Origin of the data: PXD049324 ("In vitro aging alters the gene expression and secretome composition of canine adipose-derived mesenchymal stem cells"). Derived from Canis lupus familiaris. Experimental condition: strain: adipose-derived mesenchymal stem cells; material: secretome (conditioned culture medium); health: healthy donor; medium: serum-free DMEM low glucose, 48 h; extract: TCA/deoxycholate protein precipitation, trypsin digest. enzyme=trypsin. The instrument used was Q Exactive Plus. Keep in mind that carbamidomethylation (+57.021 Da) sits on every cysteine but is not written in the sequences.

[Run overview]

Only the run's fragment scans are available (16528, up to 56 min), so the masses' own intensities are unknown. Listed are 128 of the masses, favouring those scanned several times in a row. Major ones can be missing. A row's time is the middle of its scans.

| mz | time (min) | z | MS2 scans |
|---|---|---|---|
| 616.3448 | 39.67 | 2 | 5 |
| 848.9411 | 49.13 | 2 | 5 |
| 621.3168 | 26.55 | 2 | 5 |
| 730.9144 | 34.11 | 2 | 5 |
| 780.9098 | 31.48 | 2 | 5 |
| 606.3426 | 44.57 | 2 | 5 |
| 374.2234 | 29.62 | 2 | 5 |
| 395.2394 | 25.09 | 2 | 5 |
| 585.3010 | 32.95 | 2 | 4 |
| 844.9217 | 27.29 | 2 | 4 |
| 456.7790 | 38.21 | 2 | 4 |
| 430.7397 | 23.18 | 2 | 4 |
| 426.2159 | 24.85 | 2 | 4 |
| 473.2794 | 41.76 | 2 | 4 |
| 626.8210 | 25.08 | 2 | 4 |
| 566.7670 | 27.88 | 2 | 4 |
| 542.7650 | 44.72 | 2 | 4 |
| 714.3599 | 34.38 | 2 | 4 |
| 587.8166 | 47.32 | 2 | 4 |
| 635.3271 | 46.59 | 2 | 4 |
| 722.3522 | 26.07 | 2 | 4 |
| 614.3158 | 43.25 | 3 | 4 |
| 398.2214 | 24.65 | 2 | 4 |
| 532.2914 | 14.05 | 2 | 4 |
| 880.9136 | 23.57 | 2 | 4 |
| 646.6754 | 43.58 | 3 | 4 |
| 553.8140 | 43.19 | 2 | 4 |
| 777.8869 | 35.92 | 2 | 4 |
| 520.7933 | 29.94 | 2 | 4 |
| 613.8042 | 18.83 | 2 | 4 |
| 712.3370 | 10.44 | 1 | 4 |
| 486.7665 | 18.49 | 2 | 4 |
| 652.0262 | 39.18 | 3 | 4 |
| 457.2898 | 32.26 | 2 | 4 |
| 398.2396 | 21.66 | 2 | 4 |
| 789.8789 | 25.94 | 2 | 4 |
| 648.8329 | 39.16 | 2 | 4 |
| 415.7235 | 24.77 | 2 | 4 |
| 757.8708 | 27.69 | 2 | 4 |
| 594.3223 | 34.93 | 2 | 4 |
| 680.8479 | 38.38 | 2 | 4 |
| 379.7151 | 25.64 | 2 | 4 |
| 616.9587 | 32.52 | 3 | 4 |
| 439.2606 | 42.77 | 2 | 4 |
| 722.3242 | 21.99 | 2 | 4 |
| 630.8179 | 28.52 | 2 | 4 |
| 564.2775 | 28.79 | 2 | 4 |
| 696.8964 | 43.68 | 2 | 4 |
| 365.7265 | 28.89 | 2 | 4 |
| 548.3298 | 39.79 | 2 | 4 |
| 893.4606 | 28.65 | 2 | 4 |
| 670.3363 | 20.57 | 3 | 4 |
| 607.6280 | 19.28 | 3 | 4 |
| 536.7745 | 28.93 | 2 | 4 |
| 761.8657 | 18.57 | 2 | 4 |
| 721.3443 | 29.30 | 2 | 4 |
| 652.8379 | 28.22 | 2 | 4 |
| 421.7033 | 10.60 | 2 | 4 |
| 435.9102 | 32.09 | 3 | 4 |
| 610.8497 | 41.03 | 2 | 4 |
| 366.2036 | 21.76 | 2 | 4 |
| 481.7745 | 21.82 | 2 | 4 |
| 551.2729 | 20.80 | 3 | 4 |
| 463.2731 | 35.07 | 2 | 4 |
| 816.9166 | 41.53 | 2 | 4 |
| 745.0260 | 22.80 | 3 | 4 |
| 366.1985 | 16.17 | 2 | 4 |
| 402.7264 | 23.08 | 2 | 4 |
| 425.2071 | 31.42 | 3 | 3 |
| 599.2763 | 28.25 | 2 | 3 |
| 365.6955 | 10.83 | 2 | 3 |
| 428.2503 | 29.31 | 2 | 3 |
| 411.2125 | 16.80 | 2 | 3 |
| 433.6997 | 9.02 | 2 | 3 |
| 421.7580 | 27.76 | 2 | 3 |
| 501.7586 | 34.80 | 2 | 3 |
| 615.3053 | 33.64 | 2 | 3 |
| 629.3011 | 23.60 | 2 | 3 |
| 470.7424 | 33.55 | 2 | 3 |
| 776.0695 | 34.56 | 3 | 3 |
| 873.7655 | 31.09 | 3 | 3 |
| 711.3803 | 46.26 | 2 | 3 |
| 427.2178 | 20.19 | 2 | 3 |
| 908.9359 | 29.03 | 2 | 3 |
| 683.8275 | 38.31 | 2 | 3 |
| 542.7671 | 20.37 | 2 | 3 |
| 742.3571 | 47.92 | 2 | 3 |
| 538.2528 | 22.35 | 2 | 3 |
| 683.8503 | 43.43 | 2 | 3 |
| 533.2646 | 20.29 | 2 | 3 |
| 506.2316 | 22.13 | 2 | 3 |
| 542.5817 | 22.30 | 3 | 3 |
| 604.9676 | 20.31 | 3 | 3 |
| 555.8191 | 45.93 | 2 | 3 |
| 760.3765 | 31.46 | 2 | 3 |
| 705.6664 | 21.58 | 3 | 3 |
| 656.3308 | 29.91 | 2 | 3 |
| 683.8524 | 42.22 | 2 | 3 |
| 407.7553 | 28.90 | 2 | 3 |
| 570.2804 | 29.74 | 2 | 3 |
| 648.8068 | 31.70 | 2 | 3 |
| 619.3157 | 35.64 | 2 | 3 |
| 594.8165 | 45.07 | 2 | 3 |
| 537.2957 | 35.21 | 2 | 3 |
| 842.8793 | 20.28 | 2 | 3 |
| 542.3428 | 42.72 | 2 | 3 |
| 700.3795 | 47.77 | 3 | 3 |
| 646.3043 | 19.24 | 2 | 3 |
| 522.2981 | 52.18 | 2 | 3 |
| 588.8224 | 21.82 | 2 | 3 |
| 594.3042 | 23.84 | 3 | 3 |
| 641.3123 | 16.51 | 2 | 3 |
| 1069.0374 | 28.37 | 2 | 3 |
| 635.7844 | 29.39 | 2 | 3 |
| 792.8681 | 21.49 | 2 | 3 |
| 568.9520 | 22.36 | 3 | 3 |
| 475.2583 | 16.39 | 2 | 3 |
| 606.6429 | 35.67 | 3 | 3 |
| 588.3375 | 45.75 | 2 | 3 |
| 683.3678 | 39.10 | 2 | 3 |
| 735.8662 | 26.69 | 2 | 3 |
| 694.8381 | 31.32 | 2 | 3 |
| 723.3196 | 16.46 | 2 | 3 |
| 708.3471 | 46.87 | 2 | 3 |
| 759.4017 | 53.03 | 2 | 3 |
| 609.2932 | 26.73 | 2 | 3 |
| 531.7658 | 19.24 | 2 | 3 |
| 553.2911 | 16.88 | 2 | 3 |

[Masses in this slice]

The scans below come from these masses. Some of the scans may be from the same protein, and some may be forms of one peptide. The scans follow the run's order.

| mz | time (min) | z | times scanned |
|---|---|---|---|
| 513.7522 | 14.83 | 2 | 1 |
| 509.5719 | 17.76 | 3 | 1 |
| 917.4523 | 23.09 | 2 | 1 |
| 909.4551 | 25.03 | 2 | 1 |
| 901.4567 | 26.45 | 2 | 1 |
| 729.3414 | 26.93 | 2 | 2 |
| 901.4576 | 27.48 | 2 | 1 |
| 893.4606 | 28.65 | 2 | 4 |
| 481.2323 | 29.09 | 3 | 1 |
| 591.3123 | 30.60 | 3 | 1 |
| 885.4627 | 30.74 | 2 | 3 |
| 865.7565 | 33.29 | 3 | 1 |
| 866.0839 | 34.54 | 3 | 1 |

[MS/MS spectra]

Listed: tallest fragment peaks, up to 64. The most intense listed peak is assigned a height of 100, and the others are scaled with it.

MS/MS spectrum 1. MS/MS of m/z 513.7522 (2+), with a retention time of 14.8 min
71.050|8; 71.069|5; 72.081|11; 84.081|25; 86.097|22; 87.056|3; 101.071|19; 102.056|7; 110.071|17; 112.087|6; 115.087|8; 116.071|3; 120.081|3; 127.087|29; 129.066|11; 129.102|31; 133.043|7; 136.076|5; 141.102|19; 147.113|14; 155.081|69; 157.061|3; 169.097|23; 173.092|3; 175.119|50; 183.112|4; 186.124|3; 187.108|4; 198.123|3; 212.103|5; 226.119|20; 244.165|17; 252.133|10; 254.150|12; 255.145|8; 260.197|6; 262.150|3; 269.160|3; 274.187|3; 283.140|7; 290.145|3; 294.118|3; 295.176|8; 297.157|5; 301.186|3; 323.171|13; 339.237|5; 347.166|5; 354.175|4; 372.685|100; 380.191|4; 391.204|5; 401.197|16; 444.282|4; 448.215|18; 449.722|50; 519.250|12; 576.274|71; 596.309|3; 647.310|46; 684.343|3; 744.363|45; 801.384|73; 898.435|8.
Annotated peaks:
101.07 a2
112.09 R-NH3 immonium
127.09 int. PG-CO
129.07 b2
141.10 int. AP-CO
155.08 int. PG
169.10 int. AP
173.09 int. AT
175.12 y1
198.12 a3
226.12 b3
252.13 int. PGP
255.15 a4
283.14 b4
290.15 y2
297.16 int. PAGA
323.17 int. APGP
347.17 y3
372.69 y8++
380.19 b5
401.20 y9++
448.22 y4
449.72 y10++
519.25 y5
576.27 y6
647.31 y7
744.36 y8
801.38 y9
898.44 y10
Interpretation: GAPGPAGATGDR
Probability correct: 0.99
From: Collagen alpha-2(I) chain (COL1A2, O46392)

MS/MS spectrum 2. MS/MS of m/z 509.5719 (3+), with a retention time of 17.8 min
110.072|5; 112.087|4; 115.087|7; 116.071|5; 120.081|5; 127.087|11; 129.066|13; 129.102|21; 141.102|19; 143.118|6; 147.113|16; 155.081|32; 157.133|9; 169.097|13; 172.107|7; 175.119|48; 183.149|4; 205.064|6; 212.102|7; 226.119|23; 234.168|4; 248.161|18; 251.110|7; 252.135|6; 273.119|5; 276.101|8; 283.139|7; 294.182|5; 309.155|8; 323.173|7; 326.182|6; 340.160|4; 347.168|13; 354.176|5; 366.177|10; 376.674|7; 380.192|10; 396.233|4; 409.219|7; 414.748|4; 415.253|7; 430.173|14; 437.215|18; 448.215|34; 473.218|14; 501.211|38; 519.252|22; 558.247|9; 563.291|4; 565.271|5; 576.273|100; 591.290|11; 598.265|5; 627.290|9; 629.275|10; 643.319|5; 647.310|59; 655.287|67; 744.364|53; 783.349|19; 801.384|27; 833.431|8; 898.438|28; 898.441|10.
Relative to scan 1, this peptide measures about 500.20 Da heavier. Recurring here: that scan's y3, y4, y5, y6, y7, y8, y9 and y10.
Annotated peaks:
112.09 R-NH3 immonium
127.09 int. PG-CO
129.07 b2
141.10 int. AP-CO
155.08 int. PG
169.10 int. AP
175.12 y1
205.06 int. M(ox)G
226.12 b3
252.14 int. PGP
273.12 y2-NH3
276.10 int. GAM(ox)
283.14 b4
323.17 int. APGP
326.18 a5
347.17 y3
354.18 b5
380.19 int. PGPAG
430.17 int. PGAM(ox)G
437.22 b6-CH4SO
448.22 y4
473.22 a6
501.21 b6
519.25 y5
565.27 b8-CH4SO
576.27 y6
629.28 b8
647.31 y7
744.36 y8
783.35 b10
801.38 y9
898.44 y10
Interpretation: GAPGAM(ox)GAPGPAGATGDR
Probability correct: 0.99
From: Collagen alpha-2(I) chain (COL1A2, O46392)

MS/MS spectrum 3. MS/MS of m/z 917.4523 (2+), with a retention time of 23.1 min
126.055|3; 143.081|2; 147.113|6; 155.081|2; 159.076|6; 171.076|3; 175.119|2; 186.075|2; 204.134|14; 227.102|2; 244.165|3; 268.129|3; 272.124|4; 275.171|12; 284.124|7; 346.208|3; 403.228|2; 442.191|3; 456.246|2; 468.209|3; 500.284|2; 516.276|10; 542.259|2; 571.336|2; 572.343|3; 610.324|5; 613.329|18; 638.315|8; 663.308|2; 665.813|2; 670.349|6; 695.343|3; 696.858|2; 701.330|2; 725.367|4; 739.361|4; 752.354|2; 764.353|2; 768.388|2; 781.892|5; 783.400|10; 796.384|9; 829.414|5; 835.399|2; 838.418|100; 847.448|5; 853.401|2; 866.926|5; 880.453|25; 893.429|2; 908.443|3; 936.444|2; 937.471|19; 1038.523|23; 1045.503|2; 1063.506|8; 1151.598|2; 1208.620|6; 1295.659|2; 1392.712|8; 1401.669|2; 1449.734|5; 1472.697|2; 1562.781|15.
Annotated peaks:
143.08 int. AA
147.11 y1
155.08 int. GP
159.08 b2
171.08 int. GP(ox)
204.13 y2
227.10 int. P(ox)P(ox)
268.13 int. P(ox)GP
272.12 b3
275.17 y3
284.12 int. GP(ox)P(ox)
346.21 y4
403.23 y5
442.19 b5
456.25 int. PSGIT
468.21 int. P(ox)P(ox)GPS
516.28 y6
613.33 y7
670.35 y8
696.86 y16++
725.37 y17++
768.39 a9
781.89 y18++
783.40 y9
796.38 b9
829.41 y19-H2O++
838.42 y19++
866.93 y20++
880.45 y10
908.44 p-H2O++
936.44 b11-H2O
937.47 y11
1038.52 y12
1151.60 y13
1208.62 y14
1295.66 y15
1392.71 y16
1449.73 y17
1562.78 y18
Interpretation: TGP(ox)P(ox)GPSGITGPP(ox)GPP(ox)GAAGK
Probability correct: 0.70
From: Collagen alpha-2(I) chain (COL1A2, O46392), if the peptide is right

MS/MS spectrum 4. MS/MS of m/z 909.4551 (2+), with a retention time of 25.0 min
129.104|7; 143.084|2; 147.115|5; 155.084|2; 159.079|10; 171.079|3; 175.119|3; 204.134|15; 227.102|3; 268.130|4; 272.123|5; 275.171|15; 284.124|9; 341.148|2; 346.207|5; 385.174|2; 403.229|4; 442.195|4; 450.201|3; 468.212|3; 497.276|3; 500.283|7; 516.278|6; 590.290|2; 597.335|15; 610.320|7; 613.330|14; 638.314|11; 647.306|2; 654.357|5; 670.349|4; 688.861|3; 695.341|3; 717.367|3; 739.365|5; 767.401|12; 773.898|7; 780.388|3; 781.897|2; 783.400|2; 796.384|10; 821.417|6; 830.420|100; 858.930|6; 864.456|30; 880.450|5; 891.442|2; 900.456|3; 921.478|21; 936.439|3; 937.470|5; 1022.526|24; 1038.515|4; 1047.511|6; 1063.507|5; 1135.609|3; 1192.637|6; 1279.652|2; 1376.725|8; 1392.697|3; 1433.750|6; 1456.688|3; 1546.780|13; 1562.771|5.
Annotated peaks:
147.12 y1
159.08 b2
204.13 y2
227.10 int. P(ox)P(ox)
268.13 int. P(ox)GP
272.12 b3
275.17 y3
284.12 int. GP(ox)P(ox)
341.15 int. GP(ox)P(ox)G
346.21 y4
385.17 b4
403.23 y5
442.20 b5
500.28 y6
597.34 y7
654.36 y8
688.86 y16++
717.37 y17++
767.40 y9
773.90 y18++
796.38 b9
821.42 y19-H2O++
830.42 y19++
858.93 y20++
864.46 y10
900.46 p-H2O++
921.48 y11
936.44 b11-H2O
1022.53 y12
1135.61 y13
1192.64 y14
1279.65 y15
1376.73 y16
1433.75 y17
1546.78 y18
Interpretation: TGP(ox)P(ox)GPSGITGPP(ox)GPPGAAGK
Probability correct: 0.40
Alternative assignments: TGP(ox)P(ox)GPSGITGPPGPP(ox)GAAGK - 0.30
Too few site-determining ions to place the modification firmly.
From: Collagen alpha-2(I) chain (COL1A2, O46392), if the peptide is right

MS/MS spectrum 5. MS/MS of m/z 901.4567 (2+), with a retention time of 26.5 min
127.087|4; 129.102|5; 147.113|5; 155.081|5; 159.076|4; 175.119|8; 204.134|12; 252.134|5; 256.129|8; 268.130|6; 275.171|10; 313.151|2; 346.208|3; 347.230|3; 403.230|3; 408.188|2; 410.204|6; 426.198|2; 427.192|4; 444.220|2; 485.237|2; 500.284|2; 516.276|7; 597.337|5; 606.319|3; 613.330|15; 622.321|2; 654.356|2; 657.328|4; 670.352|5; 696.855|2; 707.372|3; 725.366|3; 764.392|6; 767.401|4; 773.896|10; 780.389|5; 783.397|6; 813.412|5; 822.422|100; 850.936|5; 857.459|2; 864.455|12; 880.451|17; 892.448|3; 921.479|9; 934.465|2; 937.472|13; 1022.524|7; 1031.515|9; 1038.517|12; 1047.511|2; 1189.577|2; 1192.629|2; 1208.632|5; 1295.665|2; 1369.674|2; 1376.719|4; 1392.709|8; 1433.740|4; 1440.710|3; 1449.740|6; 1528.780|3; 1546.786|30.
Annotated peaks:
127.09 int. GP-CO
129.10 y1-H2O
147.11 y1
155.08 int. GP
159.08 b2
204.13 y2
252.13 int. GPP
256.13 b3
268.13 int. GPP(ox)
275.17 y3
313.15 int. P(ox)GAA
346.21 y4
403.23 y5
410.20 b5
516.28 y6
613.33 y7
670.35 y8
696.86 y16++
725.37 y17++
764.39 b9
773.90 y18++
783.40 y9
813.41 y19-H2O++
822.42 y19++
850.94 y20++
880.45 y10
892.45 p-H2O++
937.47 y11
1038.52 y12
1189.58 b14
1208.63 y14
1295.67 y15
1392.71 y16
1449.74 y17
1528.78 y18-H2O
1546.79 y18
Interpretation: TGPPGPSGITGPP(ox)GPP(ox)GAAGK
Probability correct: 0.65
From: Collagen alpha-2(I) chain (COL1A2, O46392), if the peptide is right

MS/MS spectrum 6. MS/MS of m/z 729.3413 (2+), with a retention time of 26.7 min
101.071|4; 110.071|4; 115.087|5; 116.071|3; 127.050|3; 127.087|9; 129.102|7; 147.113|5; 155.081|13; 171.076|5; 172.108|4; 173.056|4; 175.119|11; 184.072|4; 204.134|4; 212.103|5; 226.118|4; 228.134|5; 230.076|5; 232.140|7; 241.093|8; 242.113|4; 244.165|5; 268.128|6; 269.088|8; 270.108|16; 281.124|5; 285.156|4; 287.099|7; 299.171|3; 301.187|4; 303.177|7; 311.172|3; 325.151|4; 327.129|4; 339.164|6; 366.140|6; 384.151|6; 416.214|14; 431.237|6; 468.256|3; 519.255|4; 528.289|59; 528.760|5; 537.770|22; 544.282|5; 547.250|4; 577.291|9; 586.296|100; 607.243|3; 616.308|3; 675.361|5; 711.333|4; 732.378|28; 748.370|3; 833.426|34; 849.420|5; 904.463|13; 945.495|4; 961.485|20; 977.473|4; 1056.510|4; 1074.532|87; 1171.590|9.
Annotated peaks:
127.09 int. GP-CO
155.08 int. GP
171.08 int. P(ox)G
173.06 b2
175.12 y1
212.10 int. GGP
226.12 int. PGA
230.08 b3
232.14 y2
242.11 int. P(ox)GA
268.13 int. GPP(ox)
269.09 b4-H2O
287.10 b4
303.18 y3
325.15 int. GGPP(ox)
327.13 int. DGGP
339.16 int. PP(ox)GA
366.14 b5-H2O
384.15 b5
431.24 y5
528.29 y6
528.76 y12-H2O++
537.77 y12++
547.25 int. P(ox)GATGF
577.29 y13-H2O++
586.30 y13++
607.24 b8-H2O
675.36 y7
732.38 y8
833.43 y9
904.46 y10
961.49 y11
1074.53 y12
1171.59 y13
Interpretation: GDGGPP(ox)GATGFPGAAGR
Probability correct: 0.75
From: Collagen alpha-2(I) chain (COL1A2, O46392), if the peptide is right

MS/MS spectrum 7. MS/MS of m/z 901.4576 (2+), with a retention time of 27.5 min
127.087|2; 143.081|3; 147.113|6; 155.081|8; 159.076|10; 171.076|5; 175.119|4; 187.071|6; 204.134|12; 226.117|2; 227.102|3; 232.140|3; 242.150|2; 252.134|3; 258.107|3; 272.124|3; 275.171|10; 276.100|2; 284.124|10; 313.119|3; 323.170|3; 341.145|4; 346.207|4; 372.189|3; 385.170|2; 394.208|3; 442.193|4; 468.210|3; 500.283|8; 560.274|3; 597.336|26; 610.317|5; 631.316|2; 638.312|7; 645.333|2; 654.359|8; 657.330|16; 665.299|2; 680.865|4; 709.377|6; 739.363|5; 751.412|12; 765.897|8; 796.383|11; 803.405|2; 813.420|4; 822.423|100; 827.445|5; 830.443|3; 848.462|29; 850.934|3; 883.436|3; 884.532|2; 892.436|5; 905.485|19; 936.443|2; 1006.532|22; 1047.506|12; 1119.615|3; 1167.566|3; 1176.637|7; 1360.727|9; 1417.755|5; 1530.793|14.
Annotated peaks:
127.09 int. GP-CO
143.08 int. AA
147.11 y1
155.08 int. GP
159.08 b2
171.08 int. GP(ox)
204.13 y2
226.12 int. PGA
227.10 int. P(ox)P(ox)
252.13 int. GPP
272.12 b3
275.17 y3
284.12 int. GP(ox)P(ox)
323.17 int. PPGA
341.15 int. GP(ox)P(ox)G
346.21 y4
385.17 b4
394.21 int. PPGAA
442.19 b5
468.21 int. P(ox)P(ox)GPS
500.28 y6
597.34 y7
654.36 y8
680.87 y16++
709.38 y17++
751.41 y9
765.90 y18++
796.38 b9
813.42 y19-H2O++
822.42 y19++
848.46 y10
850.93 y20++
905.49 y11
936.44 b11-H2O
1006.53 y12
1119.62 y13
1176.64 y14
1360.73 y16
1417.76 y17
1530.79 y18
Interpretation: TGP(ox)P(ox)GPSGITGPPGPPGAAGK
Probability correct: 0.90
From: Collagen alpha-2(I) chain (COL1A2, O46392)

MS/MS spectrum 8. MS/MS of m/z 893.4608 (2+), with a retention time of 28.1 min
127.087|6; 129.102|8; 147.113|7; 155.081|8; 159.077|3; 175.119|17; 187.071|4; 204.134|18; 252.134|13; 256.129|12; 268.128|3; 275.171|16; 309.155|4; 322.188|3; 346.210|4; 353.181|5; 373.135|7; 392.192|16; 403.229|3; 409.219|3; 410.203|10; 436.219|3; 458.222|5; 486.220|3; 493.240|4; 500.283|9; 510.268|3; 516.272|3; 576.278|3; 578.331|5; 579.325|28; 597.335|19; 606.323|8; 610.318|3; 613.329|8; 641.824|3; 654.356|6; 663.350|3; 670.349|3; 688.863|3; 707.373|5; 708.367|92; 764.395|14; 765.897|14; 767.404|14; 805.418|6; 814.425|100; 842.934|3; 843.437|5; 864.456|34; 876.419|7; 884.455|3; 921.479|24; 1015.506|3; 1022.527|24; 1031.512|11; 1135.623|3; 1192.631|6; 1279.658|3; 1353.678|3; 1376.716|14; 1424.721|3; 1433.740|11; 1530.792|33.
Relative to scan 7, this peptide measures about 15.99 Da lighter. Shared peaks include that scan's y2, y3, y4, y6, y7, y8, y18 and y18++. Moved by the same mass, divided by the ion's charge: that scan's b3 to 256.13, y19++ to 814.43, y20++ to 842.93.
Annotated peaks:
127.09 int. GP-CO
129.10 y1-H2O
147.11 y1
155.08 int. GP
159.08 b2
204.13 y2
252.13 int. GPP
256.13 b3
268.13 int. GPP(ox)
275.17 y3
309.16 int. GPPG
346.21 y4
353.18 b4
392.19 b5-H2O
403.23 y5
410.20 b5
436.22 int. PPGPS
493.24 int. PPGPSG
500.28 y6
576.28 b7-H2O
597.34 y7
654.36 y8
688.86 y16++
708.37 y17-H2O++
764.40 b9
765.90 y18++
767.40 y9
805.42 y19-H2O++
814.43 y19++
842.93 y20++
843.44 y20++ M+1
864.46 y10
884.46 p-H2O++
921.48 y11
1022.53 y12
1192.63 y14
1279.66 y15
1376.72 y16
1433.74 y17
1530.79 y18
Interpretation: TGPPGPSGITGPP(ox)GPPGAAGK
Probability correct: 0.70
From: Collagen alpha-2(I) chain (COL1A2, O46392), if the peptide is right

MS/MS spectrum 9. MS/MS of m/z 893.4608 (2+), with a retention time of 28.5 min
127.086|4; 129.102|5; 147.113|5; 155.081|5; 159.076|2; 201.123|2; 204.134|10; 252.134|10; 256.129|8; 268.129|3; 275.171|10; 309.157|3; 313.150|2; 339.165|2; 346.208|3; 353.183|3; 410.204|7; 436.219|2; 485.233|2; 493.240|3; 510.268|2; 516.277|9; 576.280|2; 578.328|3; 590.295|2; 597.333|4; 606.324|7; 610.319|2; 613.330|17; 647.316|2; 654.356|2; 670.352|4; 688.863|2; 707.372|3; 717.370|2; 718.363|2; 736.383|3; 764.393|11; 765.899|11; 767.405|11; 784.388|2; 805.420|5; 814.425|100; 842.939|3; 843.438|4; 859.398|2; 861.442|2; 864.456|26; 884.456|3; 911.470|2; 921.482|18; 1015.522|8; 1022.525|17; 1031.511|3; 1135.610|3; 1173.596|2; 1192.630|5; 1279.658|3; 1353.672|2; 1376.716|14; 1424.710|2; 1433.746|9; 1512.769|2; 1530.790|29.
Relative to scan 7, this peptide measures about 15.99 Da lighter. Shared peaks include scan 7's b2, y1, y2, y3, y4, y18 and y18++. Moved by the same mass, divided by the ion's charge: that scan's b3 to 256.13, y19++ to 814.43, y20++ to 842.94.
Annotated peaks:
127.09 int. GP-CO
129.10 y1-H2O
147.11 y1
155.08 int. GP
159.08 b2
204.13 y2
252.13 int. GPP
256.13 b3
268.13 int. GPP(ox)
275.17 y3
309.16 int. GPPG
313.15 int. P(ox)GAA
339.17 int. PGPS
346.21 y4
353.18 b4
410.20 b5
436.22 int. PPGPS
493.24 int. PPGPSG
516.28 y6
576.28 b7-H2O
613.33 y7
670.35 y8
688.86 y16++
717.37 y17++
764.39 b9
765.90 y18++
767.41 y9
805.42 y19-H2O++
814.43 y19++
842.94 y20++
843.44 y20++ M+1
864.46 y10
884.46 p-H2O++
921.48 y11
1022.53 y12
1135.61 y13
1173.60 b14
1192.63 y14
1279.66 y15
1376.72 y16
1433.75 y17
1512.77 y18-H2O
1530.79 y18
Interpretation: TGPPGPSGITGPPGPP(ox)GAAGK
Probability correct: 0.70
From: Collagen alpha-2(I) chain (COL1A2, O46392), if the peptide is right

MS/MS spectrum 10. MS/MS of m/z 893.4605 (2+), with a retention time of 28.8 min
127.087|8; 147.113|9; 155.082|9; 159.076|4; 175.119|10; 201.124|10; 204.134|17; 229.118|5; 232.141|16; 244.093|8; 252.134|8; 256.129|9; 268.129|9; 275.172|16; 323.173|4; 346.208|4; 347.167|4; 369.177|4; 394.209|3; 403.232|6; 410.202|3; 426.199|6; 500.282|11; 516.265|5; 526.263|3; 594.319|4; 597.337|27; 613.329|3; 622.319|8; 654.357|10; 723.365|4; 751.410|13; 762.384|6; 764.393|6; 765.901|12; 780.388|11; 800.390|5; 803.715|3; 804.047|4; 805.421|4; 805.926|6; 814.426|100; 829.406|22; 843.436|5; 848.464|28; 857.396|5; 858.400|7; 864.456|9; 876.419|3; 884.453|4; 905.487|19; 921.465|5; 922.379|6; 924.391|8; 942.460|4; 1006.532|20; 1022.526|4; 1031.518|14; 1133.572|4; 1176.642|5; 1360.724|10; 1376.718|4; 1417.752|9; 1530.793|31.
Compared with scan 7, this peptide measures about 15.99 Da lighter. The peaks in common include scan 7's y10, y11, y12, y14, y16, y17, y18 and y18++. Shifted by that mass, divided by the ion's charge: scan 7's b3 to 256.13, b4 to 369.18, b5 to 426.20, b9 to 780.39, y19++ to 814.43.
Annotated peaks:
127.09 int. GP-CO
147.11 y1
155.08 int. GP
159.08 b2
204.13 y2
252.13 int. GPP
256.13 b3
268.13 int. GPP(ox)
275.17 y3
323.17 int. PPGA
346.21 y4
369.18 b4
394.21 int. PPGAA
403.23 y5
426.20 b5
500.28 y6
597.34 y7
654.36 y8
751.41 y9
762.38 b9-H2O
765.90 y18++
780.39 b9
805.42 y19-H2O++
805.93 y19-H2O++ M+1
814.43 y19++
848.46 y10
884.45 p-H2O++
905.49 y11
1006.53 y12
1176.64 y14
1360.72 y16
1417.75 y17
1530.79 y18
Interpretation: TGPP(ox)GPSGITGPPGPPGAAGK
Probability correct: 0.75
From: Collagen alpha-2(I) chain (COL1A2, O46392), if the peptide is right

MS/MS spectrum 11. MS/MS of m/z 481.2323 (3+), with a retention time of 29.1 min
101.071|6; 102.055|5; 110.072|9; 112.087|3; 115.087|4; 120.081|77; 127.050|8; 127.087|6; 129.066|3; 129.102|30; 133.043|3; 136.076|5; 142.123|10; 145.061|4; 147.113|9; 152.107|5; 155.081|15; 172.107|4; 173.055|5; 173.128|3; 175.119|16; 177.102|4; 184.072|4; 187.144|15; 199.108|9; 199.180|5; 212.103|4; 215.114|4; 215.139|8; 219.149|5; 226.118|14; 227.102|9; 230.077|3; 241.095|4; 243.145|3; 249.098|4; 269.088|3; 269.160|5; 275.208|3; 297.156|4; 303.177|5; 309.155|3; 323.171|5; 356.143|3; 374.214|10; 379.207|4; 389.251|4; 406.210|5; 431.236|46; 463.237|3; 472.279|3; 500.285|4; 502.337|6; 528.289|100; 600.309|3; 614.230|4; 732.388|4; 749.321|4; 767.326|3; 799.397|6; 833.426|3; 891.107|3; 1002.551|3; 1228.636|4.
Annotated peaks:
101.07 int. GA-CO
112.09 R-NH3 immonium
120.08 F immonium
127.09 int. GP-CO
129.07 int. GA
145.06 a2
155.08 int. GP
173.06 b2
175.12 y1
212.10 int. GGP
215.11 y2-NH3
226.12 int. PGA
230.08 b3
269.09 b4-H2O
297.16 int. PGAA
303.18 y3
309.16 int. GGPP
323.17 int. PPGA
374.21 y4
431.24 y5
528.29 y6
749.32 b10-H2O
767.33 b10
833.43 y9
Interpretation: GDGGPPGATGFPGAAGR
Probability correct: 0.99
From: Collagen alpha-2(I) chain (COL1A2, O46392)
Likely interfering peptide: LTPEEEEILNKK [z=3] - y1 147.11, b2 215.14, y2 275.21, y3 389.25, y4 502.34, y8 1002.55, y10 1228.64

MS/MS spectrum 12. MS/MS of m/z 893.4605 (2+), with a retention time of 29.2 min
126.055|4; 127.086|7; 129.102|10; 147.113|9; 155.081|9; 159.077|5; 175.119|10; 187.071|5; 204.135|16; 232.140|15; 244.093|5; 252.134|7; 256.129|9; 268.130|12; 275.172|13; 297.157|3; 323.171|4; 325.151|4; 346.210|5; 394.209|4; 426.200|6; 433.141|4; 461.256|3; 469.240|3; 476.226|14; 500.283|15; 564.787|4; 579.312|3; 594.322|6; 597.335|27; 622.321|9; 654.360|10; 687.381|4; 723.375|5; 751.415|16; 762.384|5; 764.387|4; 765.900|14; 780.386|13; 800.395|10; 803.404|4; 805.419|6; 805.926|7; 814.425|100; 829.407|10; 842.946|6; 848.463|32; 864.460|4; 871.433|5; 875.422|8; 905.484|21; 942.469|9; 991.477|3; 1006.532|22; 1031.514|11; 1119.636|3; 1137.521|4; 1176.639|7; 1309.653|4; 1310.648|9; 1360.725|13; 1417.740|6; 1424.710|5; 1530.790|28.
Compared with scan 7, this peptide measures about 15.99 Da lighter. Shared peaks include scan 7's y10, y11, y12, y14, y16, y17, y18 and y18++. Shifted by that mass, divided by the ion's charge: that scan's b3 to 256.13, b5 to 426.20, b9 to 780.39, y19++ to 814.43, y20++ to 842.95.
Annotated peaks:
127.09 int. GP-CO
129.10 y1-H2O
147.11 y1
155.08 int. GP
159.08 b2
204.14 y2
252.13 int. GPP
256.13 b3
268.13 int. GPP(ox)
275.17 y3
297.16 int. PGAA
323.17 int. PPGA
325.15 int. GPP(ox)G
346.21 y4
394.21 int. PPGAA
426.20 b5
500.28 y6
597.34 y7
654.36 y8
751.42 y9
762.38 b9-H2O
765.90 y18++
780.39 b9
805.42 y19-H2O++
805.93 y19-H2O++ M+1
814.43 y19++
842.95 y20++
848.46 y10
905.48 y11
1006.53 y12
1176.64 y14
1360.73 y16
1417.74 y17
1530.79 y18
Interpretation: TGPP(ox)GPSGITGPPGPPGAAGK
Probability correct: 0.90
From: Collagen alpha-2(I) chain (COL1A2, O46392)

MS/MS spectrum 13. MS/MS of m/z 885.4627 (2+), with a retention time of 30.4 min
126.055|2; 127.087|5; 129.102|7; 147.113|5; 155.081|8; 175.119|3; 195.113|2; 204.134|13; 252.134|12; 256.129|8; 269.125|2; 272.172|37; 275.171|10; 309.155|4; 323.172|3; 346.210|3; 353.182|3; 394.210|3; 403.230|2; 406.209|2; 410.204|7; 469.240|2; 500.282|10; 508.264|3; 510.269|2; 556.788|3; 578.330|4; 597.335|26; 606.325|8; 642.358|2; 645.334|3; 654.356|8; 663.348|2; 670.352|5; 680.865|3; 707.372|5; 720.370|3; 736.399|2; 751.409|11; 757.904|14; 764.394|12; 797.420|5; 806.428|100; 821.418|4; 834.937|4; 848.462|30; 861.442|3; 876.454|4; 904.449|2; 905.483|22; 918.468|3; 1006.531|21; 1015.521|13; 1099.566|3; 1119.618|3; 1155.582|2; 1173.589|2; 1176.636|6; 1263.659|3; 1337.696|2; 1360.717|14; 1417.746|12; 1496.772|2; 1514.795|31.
Compared with scan 12, the neutral mass is about 16.00 Da lighter. The peaks in common include scan 12's y8, y9, y10, y11, y12, y14, y16 and y17. Moved by the same mass, divided by the ion's charge: scan 12's b5 to 410.20, b9 to 764.39, y18 to 1514.80, y18++ to 757.90, y19++ to 806.43.
Annotated peaks:
127.09 int. GP-CO
129.10 y1-H2O
147.11 y1
155.08 int. GP
195.11 int. PP
204.13 y2
252.13 int. GPP
256.13 b3
275.17 y3
309.16 int. GPPG
323.17 int. PPGA
346.21 y4
353.18 b4
394.21 int. PPGAA
403.23 y5
406.21 int. PGPPG
410.20 b5
500.28 y6
597.34 y7
654.36 y8
680.87 y16++
736.40 a9
751.41 y9
757.90 y18++
764.39 b9
797.42 y19-H2O++
806.43 y19++
834.94 y20++
848.46 y10
876.45 p-H2O++
904.45 b11-H2O
905.48 y11
1006.53 y12
1119.62 y13
1155.58 b14-H2O
1173.59 b14
1176.64 y14
1263.66 y15
1360.72 y16
1417.75 y17
1496.77 y18-H2O
1514.80 y18
Interpretation: TGPPGPSGITGPPGPPGAAGK
Probability correct: 0.99
From: Collagen alpha-2(I) chain (COL1A2, O46392)

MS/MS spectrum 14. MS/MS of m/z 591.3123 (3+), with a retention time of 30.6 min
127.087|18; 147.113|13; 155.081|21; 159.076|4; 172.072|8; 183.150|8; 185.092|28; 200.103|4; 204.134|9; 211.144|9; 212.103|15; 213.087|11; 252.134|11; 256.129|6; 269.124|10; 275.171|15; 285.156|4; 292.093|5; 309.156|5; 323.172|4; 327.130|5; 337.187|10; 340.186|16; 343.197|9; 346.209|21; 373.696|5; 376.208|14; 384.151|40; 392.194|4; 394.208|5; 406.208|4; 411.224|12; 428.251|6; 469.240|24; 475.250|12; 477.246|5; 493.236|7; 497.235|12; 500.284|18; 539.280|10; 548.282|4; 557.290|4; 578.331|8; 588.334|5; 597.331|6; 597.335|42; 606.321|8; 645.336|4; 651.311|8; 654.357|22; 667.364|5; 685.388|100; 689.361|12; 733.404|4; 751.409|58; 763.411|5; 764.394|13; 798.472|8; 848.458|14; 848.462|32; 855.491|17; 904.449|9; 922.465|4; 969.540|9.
Annotated peaks:
147.11 y1
159.08 b2
200.10 int. GAA
204.13 y2
252.13 int. GPP
256.13 b3
275.17 y3
309.16 int. GPPG
323.17 int. PPGA
346.21 y4
376.21 y9++
392.19 b5-H2O
394.21 int. PPGAA
406.21 int. PGPPG
477.25 int. PGPPGA
500.28 y6
597.34 y7
651.31 b8
654.36 y8
751.41 y9
764.39 b9
848.46 y10
904.45 b11-H2O
922.47 b11
Interpretation: TGPPGPSGITGPPGPPGAAGK isolated at M+2
Probability correct: 0.99
From: Collagen alpha-2(I) chain (COL1A2, O46392)

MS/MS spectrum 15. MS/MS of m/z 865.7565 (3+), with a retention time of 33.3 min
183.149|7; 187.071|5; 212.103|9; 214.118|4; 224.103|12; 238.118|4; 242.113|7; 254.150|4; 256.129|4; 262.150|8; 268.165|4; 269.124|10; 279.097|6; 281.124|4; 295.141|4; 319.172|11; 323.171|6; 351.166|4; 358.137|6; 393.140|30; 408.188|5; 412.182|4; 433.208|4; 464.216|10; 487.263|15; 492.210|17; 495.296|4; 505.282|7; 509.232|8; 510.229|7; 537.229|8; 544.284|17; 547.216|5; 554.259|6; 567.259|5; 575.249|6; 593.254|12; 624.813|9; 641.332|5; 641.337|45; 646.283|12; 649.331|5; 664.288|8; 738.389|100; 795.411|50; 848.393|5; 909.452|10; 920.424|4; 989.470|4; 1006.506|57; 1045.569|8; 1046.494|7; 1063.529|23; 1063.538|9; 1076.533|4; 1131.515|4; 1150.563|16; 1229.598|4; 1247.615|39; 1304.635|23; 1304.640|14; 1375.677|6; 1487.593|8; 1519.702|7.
Annotated peaks:
187.07 b2
212.10 int. PN
224.10 int. GPS-H2O
238.12 int. GPT-H2O
242.11 int. GPS
254.15 int. GPV
256.13 int. GPT
262.15 y2
268.17 int. GPI
269.12 int. NGP
319.17 y3
323.17 int. PGPA
358.14 b4
487.26 y5
510.23 int. PSGPNG
537.23 b6-NH3
544.28 y6
554.26 b6
641.34 y7
738.39 y8
795.41 y9
848.39 b10-H2O
909.45 y10
989.47 y11-NH3
1006.51 y11
1046.49 y12-NH3
1063.53 y12
1076.53 b12
1150.56 y13
1229.60 y14-H2O
1247.62 y14
1304.64 y15
1375.68 y16
Interpretation: GENGPVGPTGPIGSAGPSGPNGPPGPAGSR
Probability correct: 0.99
From: Collagen alpha-2(I) chain (COL1A2, O46392)

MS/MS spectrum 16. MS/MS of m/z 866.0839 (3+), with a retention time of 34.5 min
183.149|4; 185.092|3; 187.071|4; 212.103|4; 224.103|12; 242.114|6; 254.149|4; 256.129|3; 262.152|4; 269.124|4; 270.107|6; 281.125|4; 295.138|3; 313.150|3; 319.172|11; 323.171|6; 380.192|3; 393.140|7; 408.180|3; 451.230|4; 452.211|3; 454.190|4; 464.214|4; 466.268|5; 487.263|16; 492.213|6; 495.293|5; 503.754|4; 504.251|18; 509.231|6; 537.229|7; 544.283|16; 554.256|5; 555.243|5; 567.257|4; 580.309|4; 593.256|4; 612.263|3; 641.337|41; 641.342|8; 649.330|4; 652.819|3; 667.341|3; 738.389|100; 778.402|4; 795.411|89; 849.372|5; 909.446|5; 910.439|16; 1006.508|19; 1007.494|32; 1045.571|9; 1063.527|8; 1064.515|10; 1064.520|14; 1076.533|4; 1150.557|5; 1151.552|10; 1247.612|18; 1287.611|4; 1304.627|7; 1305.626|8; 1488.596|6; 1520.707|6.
Relative to scan 15, this peptide measures about 0.98 Da heavier. The peaks in common include that scan's y8, y9, y10, y11, y12, y13, y14 and y15. Shifted by that mass: that scan's b6 to 555.24.
Annotated peaks:
185.09 int. PS
187.07 b2
212.10 int. PN
224.10 int. GPS-H2O
242.11 int. GPS
254.15 int. GPV
256.13 int. GPT
262.15 y2
269.12 int. GPN
270.11 int. N(deam)GP
313.15 int. GPTG
319.17 y3
323.17 int. PGPA
380.19 int. PGPAG
466.27 int. PTGPI
487.26 y5
503.75 y11++
537.23 b6-H2O
544.28 y6
555.24 b6
612.26 b7
641.34 y7
652.82 y15++
738.39 y8
795.41 y9
849.37 b10-H2O
909.45 y10
1006.51 y11
1063.53 y12
1150.56 y13
1247.61 y14
1287.61 y15-NH3
1304.63 y15
1305.63 y15 M+1
Interpretation: GEN(deam)GPVGPTGPIGSAGPSGPNGPPGPAGSR
Probability correct: 0.85
From: Collagen alpha-2(I) chain (COL1A2, O46392)

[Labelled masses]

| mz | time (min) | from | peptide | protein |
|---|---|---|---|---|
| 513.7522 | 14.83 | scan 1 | GAPGPAGATGDR | COL1A2 |
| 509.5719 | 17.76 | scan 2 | GAPGAM(ox)GAPGPAGATGDR | COL1A2 |
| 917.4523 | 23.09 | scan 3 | TGP(ox)P(ox)GPSGITGPP(ox)GPP(ox)GAAGK (uncertain) | COL1A2, if the peptide is right |
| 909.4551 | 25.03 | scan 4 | TGP(ox)P(ox)GPSGITGPP(ox)GPPGAAGK (only a guess) | COL1A2, if the peptide is right |
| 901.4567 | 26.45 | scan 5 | TGPPGPSGITGPP(ox)GPP(ox)GAAGK (uncertain) | COL1A2, if the peptide is right |
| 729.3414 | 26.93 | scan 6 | GDGGPP(ox)GATGFPGAAGR (uncertain) | COL1A2, if the peptide is right |
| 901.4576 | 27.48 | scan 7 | TGP(ox)P(ox)GPSGITGPPGPPGAAGK | COL1A2 |
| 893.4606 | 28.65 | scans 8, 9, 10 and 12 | TGPP(ox)GPSGITGPPGPPGAAGK | COL1A2 |
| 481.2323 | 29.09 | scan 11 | GDGGPPGATGFPGAAGR | COL1A2 |
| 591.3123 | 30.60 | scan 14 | TGPPGPSGITGPPGPPGAAGK isolated at M+2 | COL1A2 |
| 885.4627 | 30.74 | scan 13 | TGPPGPSGITGPPGPPGAAGK | COL1A2 |
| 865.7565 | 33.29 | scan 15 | GENGPVGPTGPIGSAGPSGPNGPPGPAGSR | COL1A2 |
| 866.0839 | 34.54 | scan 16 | GEN(deam)GPVGPTGPIGSAGPSGPNGPPGPAGSR | COL1A2 |

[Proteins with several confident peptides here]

- Scans 1, 2, 7, 11, 12, 13, 14, 15 and 16: 5 peptides of Collagen alpha-2(I) chain (COL1A2, O46392). These scans cover residues 676-693 and 748-815 of its 1366 residues. Scans 3, 4, 5, 6, 8, 9 and 10 may belong here too.